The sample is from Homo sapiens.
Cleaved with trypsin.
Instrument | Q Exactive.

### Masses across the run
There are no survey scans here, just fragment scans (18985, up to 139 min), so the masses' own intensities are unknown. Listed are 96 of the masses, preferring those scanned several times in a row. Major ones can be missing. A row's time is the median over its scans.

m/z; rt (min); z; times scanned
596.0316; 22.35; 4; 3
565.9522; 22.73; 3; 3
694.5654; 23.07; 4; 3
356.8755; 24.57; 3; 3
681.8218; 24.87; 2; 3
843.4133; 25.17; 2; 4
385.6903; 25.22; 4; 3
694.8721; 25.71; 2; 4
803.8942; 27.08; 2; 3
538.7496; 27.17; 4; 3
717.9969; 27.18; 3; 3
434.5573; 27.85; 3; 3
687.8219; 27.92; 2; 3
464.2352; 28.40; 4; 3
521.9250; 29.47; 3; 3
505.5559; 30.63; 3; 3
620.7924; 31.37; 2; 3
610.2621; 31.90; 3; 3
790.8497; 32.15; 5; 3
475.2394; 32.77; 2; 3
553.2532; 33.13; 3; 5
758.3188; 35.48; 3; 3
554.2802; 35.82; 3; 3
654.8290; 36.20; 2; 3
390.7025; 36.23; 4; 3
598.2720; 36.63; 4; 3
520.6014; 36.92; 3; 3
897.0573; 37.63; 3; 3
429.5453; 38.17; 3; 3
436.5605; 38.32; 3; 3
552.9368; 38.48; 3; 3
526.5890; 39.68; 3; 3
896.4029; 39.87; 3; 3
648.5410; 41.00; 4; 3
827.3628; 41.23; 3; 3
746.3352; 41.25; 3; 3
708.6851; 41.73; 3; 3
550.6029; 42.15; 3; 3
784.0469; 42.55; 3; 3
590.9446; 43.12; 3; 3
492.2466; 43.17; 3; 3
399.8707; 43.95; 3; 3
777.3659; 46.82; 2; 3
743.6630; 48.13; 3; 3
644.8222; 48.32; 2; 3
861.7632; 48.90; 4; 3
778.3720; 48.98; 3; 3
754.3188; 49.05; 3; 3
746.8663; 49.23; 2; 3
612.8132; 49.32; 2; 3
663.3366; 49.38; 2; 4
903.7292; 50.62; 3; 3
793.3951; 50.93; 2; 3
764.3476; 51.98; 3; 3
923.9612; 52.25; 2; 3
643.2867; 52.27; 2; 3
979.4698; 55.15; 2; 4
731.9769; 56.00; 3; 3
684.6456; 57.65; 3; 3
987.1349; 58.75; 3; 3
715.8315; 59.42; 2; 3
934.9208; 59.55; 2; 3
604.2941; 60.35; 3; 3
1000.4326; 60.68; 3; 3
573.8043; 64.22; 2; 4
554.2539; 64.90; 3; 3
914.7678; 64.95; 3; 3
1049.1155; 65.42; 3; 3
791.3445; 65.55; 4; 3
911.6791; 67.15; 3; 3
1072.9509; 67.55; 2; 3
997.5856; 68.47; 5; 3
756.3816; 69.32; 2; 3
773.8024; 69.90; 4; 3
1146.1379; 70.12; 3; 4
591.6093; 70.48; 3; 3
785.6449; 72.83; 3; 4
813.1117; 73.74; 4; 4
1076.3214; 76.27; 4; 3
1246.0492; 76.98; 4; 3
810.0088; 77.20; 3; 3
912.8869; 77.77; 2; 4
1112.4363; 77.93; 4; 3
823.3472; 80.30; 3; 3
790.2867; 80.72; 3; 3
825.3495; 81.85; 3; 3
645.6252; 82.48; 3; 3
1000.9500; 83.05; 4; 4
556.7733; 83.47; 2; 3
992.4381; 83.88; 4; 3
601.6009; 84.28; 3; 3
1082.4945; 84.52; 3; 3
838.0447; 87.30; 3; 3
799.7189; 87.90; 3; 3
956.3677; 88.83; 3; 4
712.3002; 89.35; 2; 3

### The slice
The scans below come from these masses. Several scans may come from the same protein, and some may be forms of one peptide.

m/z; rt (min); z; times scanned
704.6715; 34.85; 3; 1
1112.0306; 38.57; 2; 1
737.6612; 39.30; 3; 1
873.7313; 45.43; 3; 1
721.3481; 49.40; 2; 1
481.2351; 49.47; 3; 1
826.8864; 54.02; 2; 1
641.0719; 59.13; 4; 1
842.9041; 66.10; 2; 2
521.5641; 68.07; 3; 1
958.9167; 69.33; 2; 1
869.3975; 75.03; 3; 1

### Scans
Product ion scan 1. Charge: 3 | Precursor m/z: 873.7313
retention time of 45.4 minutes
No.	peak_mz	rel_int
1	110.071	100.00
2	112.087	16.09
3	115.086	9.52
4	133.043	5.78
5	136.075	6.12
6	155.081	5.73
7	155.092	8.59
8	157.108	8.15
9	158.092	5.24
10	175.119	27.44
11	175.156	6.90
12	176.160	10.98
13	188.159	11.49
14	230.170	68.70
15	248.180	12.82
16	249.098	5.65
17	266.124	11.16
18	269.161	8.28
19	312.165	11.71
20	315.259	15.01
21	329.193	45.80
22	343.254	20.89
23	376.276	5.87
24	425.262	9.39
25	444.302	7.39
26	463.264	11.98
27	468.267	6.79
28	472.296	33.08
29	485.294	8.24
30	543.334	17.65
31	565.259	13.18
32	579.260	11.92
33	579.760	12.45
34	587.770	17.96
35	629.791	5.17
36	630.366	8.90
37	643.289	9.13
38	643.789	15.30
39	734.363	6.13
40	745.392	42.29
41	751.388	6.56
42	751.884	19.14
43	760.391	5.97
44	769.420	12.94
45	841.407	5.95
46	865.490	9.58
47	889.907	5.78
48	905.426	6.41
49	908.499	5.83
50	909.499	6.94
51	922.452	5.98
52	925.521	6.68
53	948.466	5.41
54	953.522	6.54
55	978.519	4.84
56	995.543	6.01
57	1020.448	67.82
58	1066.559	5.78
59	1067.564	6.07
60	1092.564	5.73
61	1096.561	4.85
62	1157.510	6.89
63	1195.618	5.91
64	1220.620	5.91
Peptide: [+229.1629]-LEASDC[+57.0215]DHQQNS[+79.9663]PTLERPGR (confidence 99%)
From: Nicotinamide/nicotinic acid mononucleotide adenylyltransferase 1 (NMNAT1, Q9HAN9)
Ions assigned:
110.071  Imm-H
230.170  whole tag
1020.448  b7+
329.193  y3+
745.392  b5+
472.296  b2+
175.119  y1+
343.254  b1+
543.334  b3+
112.087  Imm-R-NH3
315.259  a1+
579.760  b8++ 13C
463.264  y8++
579.260  b8++
312.165  y3-NH3+
266.124  internal HQ
643.289  b9++
630.366  b4+
485.294  y4+
157.108  y1-H2O+
444.302  a2+
1157.510  b8+
468.267  y4-NH3+
925.521  y8+
751.388  y13-H3PO4++
905.426  b6+
908.499  y8-NH3+
133.043  Imm-C(cam)
155.081  internal PG
158.092  y1-NH3+

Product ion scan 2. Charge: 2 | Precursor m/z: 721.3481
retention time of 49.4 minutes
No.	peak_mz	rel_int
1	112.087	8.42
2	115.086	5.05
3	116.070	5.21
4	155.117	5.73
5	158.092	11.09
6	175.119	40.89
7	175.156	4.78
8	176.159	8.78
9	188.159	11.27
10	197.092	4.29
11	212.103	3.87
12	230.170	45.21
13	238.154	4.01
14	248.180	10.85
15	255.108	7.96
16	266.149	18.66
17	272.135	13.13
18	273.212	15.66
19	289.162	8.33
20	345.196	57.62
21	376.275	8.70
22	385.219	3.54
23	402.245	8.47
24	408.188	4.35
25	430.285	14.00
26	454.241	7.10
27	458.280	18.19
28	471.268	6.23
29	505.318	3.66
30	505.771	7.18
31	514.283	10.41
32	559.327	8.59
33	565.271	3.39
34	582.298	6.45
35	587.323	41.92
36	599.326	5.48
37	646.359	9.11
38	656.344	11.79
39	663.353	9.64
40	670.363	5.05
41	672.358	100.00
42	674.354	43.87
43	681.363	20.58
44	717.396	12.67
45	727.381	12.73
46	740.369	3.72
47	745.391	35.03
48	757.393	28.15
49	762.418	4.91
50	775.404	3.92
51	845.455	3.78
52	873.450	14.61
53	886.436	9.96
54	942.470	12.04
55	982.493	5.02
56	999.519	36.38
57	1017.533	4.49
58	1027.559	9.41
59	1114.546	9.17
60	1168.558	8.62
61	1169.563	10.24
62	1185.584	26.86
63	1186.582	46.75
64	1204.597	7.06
Peptide: [+229.1629]-DLESAQS[+79.9663]LNR (confidence 99%)
From: Protein jagged-1 (JAG1, P78504)
Ions assigned:
672.358  precursor-H3PO4++
345.196  b1+
230.170  whole tag
674.354  b4+
587.323  b3+
175.119  y1+
999.519  y9-H3PO4+
745.391  b5+
757.393  y7-H3PO4+
458.280  b2+
873.450  b6+
430.285  a2+
272.135  y2-NH3+
727.381  b5-H2O+
717.396  a5+
942.470  b7-H3PO4+
656.344  b4-H2O+
158.092  y1-NH3+
886.436  y8-H3PO4+
646.359  a4+
559.327  a3+
402.245  y3+
112.087  Imm-R-NH3
289.162  y2+
471.268  y4-H3PO4+
599.326  y5-H3PO4+
670.363  y6-H3PO4+
845.455  a6+
385.219  y3-NH3+

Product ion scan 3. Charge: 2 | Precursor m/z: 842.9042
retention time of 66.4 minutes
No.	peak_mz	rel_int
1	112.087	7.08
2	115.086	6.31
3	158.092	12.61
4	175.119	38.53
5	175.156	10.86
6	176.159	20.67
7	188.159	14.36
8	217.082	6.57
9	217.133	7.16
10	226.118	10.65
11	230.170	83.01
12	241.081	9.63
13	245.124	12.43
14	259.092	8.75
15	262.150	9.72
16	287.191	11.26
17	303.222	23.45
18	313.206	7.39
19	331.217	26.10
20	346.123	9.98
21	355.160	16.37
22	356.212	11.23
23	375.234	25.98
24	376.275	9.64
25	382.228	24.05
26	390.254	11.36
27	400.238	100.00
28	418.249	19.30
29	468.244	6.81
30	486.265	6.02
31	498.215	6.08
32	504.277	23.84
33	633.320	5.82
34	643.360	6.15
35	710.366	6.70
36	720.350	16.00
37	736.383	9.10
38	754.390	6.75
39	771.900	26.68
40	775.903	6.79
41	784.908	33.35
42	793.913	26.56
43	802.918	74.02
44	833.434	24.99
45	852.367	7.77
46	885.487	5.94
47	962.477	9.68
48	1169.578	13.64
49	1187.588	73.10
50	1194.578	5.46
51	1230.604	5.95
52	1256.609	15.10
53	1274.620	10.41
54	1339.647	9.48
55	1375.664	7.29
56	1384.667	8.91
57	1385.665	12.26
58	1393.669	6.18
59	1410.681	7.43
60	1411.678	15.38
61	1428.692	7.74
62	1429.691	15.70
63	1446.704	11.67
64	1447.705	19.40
Peptide: [+229.1629]-TS[+79.9663]PQELSEELSR (confidence 99%)
From: E3 ubiquitin-protein ligase NEDD4-like (NEDD4L, Q96PU5)
Ions assigned:
400.238  b2-H3PO4+
230.170  whole tag
1187.588  y10+
175.119  y1+
793.913  precursor-H3PO4++
331.217  b1+
375.234  y3+
833.434  y7+
504.277  y4+
303.222  a1+
355.160  internal PQE
720.350  y6+
1256.609  y11-H3PO4+
1169.578  y10-H2O+
158.092  y1-NH3+
245.124  y2-NH3+
226.118  internal PQ
346.123  internal SEE
262.150  y2+
962.477  y8+
241.081  internal EE-H2O
259.092  internal EE
852.367  b5+
112.087  Imm-R-NH3
468.244  internal PQEL
754.390  b5-H3PO4+
217.082  internal SE
498.215  b2+
486.265  y4-H2O+
633.320  y5+

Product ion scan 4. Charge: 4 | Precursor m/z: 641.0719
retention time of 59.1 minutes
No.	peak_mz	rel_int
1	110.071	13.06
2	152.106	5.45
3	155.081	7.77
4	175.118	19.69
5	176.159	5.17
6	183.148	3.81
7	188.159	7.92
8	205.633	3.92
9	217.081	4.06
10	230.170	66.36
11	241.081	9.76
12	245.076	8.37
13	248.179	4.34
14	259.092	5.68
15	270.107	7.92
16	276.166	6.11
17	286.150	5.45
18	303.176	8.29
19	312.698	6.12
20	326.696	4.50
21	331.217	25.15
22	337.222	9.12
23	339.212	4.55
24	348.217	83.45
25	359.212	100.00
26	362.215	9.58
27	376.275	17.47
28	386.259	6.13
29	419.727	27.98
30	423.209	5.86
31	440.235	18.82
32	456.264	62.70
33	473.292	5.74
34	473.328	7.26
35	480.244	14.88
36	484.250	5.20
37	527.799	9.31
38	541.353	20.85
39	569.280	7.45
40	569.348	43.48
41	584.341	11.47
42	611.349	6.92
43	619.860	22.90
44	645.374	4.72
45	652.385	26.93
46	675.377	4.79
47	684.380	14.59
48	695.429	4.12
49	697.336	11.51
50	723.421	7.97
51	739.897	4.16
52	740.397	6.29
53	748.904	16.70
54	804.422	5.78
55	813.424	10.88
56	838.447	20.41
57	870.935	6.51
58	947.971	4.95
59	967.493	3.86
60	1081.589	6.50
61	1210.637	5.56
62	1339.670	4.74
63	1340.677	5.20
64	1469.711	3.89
Peptide: [+229.1629]-EPLT[+79.9663]ADEEEALK[+229.1629]QEHQR (confidence 99%)
From: Bromodomain adjacent to zinc finger domain protein 1A (BAZ1A, Q9NRL2)
Ions assigned:
359.212  b1+
230.170  whole tag
456.264  b2+
569.348  b3+
652.385  b4-H3PO4+
331.217  a1+
619.860  y8++
541.353  a3+
838.447  b6-H3PO4+
175.118  y1+
440.235  y3+
748.904  y10++
684.380  y9++
110.071  Imm-H
697.336  y5+
584.341  y7++
813.424  y11++
241.081  internal EE-H2O
527.799  y6++
245.076  internal DE
303.176  y2+
723.421  b5-H3PO4+
569.280  y4+
611.349  y8-NH3++
870.935  y12++
740.397  y10-H2O++ 13C
423.209  y3-NH3+
804.422  y11-H2O++
259.092  internal EE
286.150  y2-NH3+
947.971  y14-H3PO4++
675.377  y9-H2O++
739.897  y10-H2O++
217.081  internal DE-CO
967.493  b7-H3PO4+

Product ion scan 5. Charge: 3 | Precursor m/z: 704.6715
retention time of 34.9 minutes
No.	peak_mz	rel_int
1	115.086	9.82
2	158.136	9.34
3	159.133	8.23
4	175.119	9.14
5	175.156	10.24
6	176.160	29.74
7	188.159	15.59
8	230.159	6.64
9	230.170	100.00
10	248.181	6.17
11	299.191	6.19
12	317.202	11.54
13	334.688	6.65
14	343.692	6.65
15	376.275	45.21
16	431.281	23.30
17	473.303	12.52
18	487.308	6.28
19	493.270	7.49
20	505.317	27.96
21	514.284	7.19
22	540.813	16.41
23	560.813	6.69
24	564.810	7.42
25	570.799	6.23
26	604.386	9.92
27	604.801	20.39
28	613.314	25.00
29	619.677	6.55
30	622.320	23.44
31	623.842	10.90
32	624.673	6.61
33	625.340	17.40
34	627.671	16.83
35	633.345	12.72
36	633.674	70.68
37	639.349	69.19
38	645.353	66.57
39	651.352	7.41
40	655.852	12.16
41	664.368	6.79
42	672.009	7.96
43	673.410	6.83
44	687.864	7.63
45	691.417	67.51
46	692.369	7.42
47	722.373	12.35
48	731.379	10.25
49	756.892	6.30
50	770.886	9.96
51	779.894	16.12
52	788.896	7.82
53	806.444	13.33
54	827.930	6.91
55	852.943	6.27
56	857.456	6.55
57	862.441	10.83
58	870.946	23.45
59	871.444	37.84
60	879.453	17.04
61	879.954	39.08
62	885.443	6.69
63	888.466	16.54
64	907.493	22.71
Peptide: [+229.1629]-SRS[+79.9663]GSQGRTDS[+79.9663]VEK[+229.1629] (confidence 65%) or [+229.1629]-SRSGS[+79.9663]QGRTDS[+79.9663]VEK[+229.1629] (confidence 15%) or [+229.1629]-SRS[+79.9663]GSQGRT[+79.9663]DSVEK[+229.1629] (confidence 10%)
The doubt is over which residue is modified.
From: Pre-mRNA-splicing factor 38B (PRPF38B, Q5VTL8)
Ions assigned under the best match:
230.170  whole tag
376.275  y1+
505.317  y2+
622.320  b10-H3PO4++
473.303  b2+
317.202  b1+
604.386  y3+
672.009  precursor-H3PO4+++
687.864  y11-H3PO4++
564.810  b9-H3PO4++
514.284  b8-H3PO4++
673.410  y4-H3PO4+
343.692  b5-H3PO4++
487.308  y2-H2O+

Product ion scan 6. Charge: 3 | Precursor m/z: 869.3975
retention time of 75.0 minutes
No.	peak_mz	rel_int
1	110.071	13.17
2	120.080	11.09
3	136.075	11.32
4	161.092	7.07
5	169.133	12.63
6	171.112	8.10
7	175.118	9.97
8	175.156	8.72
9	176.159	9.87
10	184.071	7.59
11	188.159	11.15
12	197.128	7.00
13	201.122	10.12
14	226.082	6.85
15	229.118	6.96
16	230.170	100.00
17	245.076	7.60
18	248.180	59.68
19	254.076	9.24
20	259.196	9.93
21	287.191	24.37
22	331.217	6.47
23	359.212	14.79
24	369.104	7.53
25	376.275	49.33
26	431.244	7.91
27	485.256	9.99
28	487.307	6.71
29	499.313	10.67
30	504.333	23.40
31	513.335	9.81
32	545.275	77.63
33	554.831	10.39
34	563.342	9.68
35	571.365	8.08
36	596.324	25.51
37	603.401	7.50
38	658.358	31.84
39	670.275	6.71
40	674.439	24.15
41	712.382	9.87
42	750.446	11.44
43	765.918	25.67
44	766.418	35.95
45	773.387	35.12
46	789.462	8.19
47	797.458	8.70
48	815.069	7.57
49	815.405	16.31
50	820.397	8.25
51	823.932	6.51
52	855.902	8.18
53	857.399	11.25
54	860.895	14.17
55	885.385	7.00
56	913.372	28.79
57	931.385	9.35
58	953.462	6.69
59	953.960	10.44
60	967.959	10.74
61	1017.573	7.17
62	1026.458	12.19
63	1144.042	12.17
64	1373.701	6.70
Peptide: [+229.1629]-GM[+15.9949]DS[+79.9663]EDDLRDEVEDAVQK[+229.1629] with an M+1 precursor (confidence 90%)
From: OTU domain-containing protein 3 (OTUD3, Q5T2D3)
Ions assigned:
230.170  whole tag
376.275  y1+
766.418  y11++ 13C
765.918  y11++
287.191  b1+
674.439  y4+
504.333  y2+
485.256  b3-CH4SO+
259.196  a1+
789.462  y5+
603.401  y3+
1017.573  y7+
487.307  y2-NH3+

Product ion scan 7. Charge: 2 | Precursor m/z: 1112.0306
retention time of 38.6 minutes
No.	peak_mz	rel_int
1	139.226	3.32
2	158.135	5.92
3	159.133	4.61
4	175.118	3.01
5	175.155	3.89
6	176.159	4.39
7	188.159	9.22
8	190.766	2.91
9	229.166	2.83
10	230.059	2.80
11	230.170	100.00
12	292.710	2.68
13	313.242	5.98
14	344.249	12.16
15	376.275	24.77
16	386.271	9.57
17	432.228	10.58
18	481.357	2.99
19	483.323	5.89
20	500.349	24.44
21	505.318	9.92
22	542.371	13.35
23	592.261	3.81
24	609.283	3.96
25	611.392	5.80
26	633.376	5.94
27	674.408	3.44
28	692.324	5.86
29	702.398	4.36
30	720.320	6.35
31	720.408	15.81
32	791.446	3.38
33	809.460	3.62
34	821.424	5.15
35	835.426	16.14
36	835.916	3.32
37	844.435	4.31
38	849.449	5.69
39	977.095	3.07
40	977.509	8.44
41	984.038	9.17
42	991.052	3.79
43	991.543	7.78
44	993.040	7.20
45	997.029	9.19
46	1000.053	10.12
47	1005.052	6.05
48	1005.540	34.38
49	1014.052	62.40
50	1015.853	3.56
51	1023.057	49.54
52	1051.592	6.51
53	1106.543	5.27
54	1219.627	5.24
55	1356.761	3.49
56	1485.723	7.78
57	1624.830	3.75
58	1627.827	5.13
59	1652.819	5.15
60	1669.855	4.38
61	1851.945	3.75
Peptide: [+229.1629]-RRS[+79.9663]QS[+79.9663]IEQESQEK[+229.1629] (confidence 99%)
From: Pre-mRNA-splicing factor 38B (PRPF38B, Q5VTL8)
Ions assigned:
230.170  whole tag
376.275  y1+
720.408  y4+
542.371  b2+
505.318  y2+
386.271  b1+
977.509  y6+
633.376  y3+
611.392  b3-H3PO4+
849.449  y5+
1106.543  y7+
1219.627  y8+
702.398  y4-H2O+

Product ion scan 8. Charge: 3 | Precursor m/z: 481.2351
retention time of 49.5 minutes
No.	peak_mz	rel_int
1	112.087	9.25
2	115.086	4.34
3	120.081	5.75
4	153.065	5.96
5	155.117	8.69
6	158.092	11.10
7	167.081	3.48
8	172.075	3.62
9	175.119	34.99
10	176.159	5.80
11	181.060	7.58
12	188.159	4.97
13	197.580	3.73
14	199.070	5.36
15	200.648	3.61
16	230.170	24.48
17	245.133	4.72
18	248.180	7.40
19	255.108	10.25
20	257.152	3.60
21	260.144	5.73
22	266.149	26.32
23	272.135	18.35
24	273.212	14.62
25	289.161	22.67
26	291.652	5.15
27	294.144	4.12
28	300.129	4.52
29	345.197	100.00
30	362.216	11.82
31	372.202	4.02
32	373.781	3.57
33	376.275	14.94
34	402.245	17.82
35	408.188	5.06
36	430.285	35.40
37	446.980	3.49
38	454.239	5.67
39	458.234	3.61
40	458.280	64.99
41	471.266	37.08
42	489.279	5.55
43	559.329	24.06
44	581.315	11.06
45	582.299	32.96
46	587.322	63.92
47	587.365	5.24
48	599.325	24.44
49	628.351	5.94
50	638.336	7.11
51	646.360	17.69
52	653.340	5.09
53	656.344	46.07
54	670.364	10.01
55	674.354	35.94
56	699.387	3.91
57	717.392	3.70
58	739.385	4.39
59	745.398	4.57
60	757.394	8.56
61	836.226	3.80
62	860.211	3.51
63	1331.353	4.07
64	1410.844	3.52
Same neutral mass as scan 2, at another charge and at about the same time. Recurring here: that scan's b1+, b2+, b3+, b4+, b5+, y1+, y2+ and y3+.
Peptide: [+229.1629]-DLESAQS[+79.9663]LNR (confidence 99%)
From: Protein jagged-1 (JAG1, P78504)
Ions assigned:
345.197  b1+
458.280  b2+
587.322  b3+
656.344  b4-H2O+
471.266  y4-H3PO4+
674.354  b4+
430.285  a2+
175.119  y1+
230.170  whole tag
599.325  y5-H3PO4+
559.329  a3+
289.161  y2+
272.135  y2-NH3+
402.245  y3+
646.360  a4+
158.092  y1-NH3+
670.364  y6-H3PO4+
112.087  Imm-R-NH3
757.394  y7-H3PO4+
745.398  b5+
717.392  a5+

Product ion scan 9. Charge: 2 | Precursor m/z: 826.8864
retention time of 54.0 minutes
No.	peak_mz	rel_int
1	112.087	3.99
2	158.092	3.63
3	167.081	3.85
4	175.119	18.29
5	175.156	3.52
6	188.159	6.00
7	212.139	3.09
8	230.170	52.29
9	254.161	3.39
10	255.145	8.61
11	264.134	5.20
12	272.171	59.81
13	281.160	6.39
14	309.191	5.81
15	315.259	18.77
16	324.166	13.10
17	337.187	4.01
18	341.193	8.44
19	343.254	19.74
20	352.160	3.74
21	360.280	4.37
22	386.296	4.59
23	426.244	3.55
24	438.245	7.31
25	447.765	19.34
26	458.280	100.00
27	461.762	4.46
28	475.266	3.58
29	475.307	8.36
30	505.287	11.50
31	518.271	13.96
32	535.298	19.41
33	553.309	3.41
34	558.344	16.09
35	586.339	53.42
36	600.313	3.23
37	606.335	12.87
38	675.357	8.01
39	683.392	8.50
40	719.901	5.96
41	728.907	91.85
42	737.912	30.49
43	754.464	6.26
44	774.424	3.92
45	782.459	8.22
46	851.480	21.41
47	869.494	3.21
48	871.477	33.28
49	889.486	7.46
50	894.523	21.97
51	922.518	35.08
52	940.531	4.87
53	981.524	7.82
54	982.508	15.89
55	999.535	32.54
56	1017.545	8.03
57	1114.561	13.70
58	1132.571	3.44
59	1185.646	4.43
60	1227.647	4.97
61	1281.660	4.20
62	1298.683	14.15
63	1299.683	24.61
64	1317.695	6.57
Peptide: [+229.1629]-LDQPVS[+79.9663]APPS[+79.9663]PR (confidence 99%)
From: Coiled-coil domain-containing protein 6 (CCDC6, Q16204)
Ions assigned:
458.280  b2+
272.171  y2+
586.339  b3+
230.170  whole tag
922.518  b7-H3PO4+
851.480  b6-H3PO4+
343.254  b1+
535.298  y5-H3PO4+
315.259  a1+
175.119  y1+
558.344  a3+
606.335  y6-H3PO4+
255.145  y2-NH3+
683.392  b4+
341.193  y3-H3PO4+
782.459  b5+
438.245  y4-H3PO4+
754.464  a5+
112.087  Imm-R-NH3
158.092  y1-NH3+
254.161  y2-H2O+

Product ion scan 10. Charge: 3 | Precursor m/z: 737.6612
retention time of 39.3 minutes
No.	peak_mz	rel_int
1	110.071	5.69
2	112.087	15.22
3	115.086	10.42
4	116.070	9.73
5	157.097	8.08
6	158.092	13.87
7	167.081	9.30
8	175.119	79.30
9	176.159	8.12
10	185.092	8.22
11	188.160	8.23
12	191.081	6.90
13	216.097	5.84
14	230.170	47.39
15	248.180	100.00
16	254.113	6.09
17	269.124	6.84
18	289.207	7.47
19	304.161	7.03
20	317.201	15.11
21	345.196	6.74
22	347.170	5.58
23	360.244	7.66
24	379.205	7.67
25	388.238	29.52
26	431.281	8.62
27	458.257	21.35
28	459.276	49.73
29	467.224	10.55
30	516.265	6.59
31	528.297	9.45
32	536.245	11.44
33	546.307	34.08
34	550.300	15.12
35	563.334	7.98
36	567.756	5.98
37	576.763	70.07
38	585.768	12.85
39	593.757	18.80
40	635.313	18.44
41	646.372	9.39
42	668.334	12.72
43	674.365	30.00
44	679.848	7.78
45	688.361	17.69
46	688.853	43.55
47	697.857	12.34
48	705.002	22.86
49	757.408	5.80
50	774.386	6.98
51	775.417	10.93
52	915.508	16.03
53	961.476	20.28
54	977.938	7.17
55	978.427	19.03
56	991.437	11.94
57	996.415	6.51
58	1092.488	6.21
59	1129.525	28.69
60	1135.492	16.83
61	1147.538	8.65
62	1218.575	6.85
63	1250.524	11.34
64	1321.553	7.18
Peptide: [+229.1629]-SAASQTADGSGC[+57.0215]RVS[+79.9663]YER (confidence 95%)
From: Rap guanine nucleotide exchange factor 1 (RAPGEF1, Q13905)
Ions assigned:
175.119  y1+
576.763  y10-H3PO4++
459.276  b3+
230.170  whole tag
546.307  b4+
674.365  b5+
388.238  b2+
705.002  precursor-H3PO4+++
961.476  b8+
635.313  y5-H3PO4+
112.087  Imm-R-NH3
317.201  b1+
158.092  y1-NH3+
536.245  y4-H3PO4+
775.417  b6+
467.224  y3+
528.297  b4-H2O+
646.372  a5+
431.281  a3+
360.244  a2+
289.207  a1+
304.161  y2+
216.097  internal SQ
757.408  b6-H2O+

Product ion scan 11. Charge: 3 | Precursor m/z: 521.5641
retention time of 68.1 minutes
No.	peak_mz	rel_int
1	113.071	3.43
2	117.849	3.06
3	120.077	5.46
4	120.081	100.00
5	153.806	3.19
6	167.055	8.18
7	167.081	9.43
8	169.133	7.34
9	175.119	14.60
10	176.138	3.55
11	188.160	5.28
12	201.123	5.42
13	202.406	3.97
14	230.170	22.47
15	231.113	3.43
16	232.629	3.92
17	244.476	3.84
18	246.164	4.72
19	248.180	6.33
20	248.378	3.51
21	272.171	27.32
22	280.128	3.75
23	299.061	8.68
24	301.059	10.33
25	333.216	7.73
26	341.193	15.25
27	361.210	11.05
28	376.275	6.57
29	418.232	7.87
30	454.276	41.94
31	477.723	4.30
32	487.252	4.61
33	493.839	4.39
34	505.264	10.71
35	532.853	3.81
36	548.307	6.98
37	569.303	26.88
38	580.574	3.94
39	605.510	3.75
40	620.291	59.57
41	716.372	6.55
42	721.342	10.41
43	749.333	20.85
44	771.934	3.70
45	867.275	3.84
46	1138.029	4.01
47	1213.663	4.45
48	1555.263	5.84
Peptide: [+229.1629]-MGSDEFDIS[+79.9663]PR (confidence 99%)
From: MAX gene-associated protein (MGA, Q8IWI9)
Ions assigned:
120.081  Imm-F
620.291  b4+
454.276  y4-H3PO4+
272.171  y2+
569.303  y5-H3PO4+
230.170  whole tag
749.333  b5+
341.193  y3-H3PO4+
175.119  y1+
361.210  b1+
505.264  b3+
721.342  a5+
418.232  b2+
333.216  a1+
716.372  y6-H3PO4+
487.252  b3-H2O+

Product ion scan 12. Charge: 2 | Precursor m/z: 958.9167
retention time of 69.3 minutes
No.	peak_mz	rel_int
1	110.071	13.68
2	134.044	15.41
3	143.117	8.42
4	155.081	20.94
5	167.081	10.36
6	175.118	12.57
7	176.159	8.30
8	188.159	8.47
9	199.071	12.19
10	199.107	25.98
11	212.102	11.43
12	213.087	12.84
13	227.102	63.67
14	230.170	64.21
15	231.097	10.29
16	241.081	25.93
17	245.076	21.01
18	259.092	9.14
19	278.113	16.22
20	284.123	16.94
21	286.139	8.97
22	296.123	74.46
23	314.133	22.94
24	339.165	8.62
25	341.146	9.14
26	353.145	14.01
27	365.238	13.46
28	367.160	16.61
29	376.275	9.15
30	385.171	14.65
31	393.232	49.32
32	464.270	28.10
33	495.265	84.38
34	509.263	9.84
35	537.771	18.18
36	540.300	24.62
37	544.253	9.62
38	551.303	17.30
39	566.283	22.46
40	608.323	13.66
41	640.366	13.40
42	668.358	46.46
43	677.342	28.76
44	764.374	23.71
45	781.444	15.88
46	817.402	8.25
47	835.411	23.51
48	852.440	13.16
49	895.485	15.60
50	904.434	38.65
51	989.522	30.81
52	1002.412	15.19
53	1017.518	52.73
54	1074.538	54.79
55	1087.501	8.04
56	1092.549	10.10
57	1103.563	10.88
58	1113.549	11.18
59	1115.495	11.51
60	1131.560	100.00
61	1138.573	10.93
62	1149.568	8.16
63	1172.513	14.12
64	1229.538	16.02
Peptide: [+229.1629]-YFQINQDEEEEED (confidence 99%)
From: Large ribosomal subunit protein eL22 (RPL22, P35268)
Ions assigned:
230.170  whole tag
393.232  b1+
668.358  b3+
540.300  b2+
245.076  y2-H2O+
781.444  b4+
895.485  b5+
134.044  y1+
365.238  a1+
640.366  a3+
1138.573  b7+

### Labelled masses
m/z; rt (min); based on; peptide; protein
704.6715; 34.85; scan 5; [+229.1629]-SRS[+79.9663]GSQGRTDS[+79.9663]VEK[+229.1629] (site uncertain); PRPF38B
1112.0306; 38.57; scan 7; [+229.1629]-RRS[+79.9663]QS[+79.9663]IEQESQEK[+229.1629]; PRPF38B
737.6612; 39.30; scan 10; [+229.1629]-SAASQTADGSGC[+57.0215]RVS[+79.9663]YER; RAPGEF1
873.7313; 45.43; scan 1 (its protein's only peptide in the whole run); [+229.1629]-LEASDC[+57.0215]DHQQNS[+79.9663]PTLERPGR; NMNAT1 (rests on one peptide)
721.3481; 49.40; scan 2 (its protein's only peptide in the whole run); [+229.1629]-DLESAQS[+79.9663]LNR; JAG1 (rests on one peptide)
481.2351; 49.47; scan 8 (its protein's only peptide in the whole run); [+229.1629]-DLESAQS[+79.9663]LNR; JAG1 (rests on one peptide)
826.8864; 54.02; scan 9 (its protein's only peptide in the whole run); [+229.1629]-LDQPVS[+79.9663]APPS[+79.9663]PR; CCDC6 (rests on one peptide)
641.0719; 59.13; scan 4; [+229.1629]-EPLT[+79.9663]ADEEEALK[+229.1629]QEHQR; BAZ1A
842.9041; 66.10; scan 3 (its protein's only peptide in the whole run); [+229.1629]-TS[+79.9663]PQELSEELSR; NEDD4L (rests on one peptide)
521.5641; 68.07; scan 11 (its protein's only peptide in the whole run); [+229.1629]-MGSDEFDIS[+79.9663]PR; MGA (rests on one peptide)
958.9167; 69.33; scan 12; [+229.1629]-YFQINQDEEEEED; RPL22
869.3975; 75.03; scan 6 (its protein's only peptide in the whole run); [+229.1629]-GM[+15.9949]DS[+79.9663]EDDLRDEVEDAVQK[+229.1629] with an M+1 precursor; OTUD3 (rests on one peptide)

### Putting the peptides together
- Scans 5 and 7: 2 peptides of Pre-mRNA-splicing factor 38B (PRPF38B, Q5VTL8). These scans cover residues 471-484 and 525-537 of its 546 residues.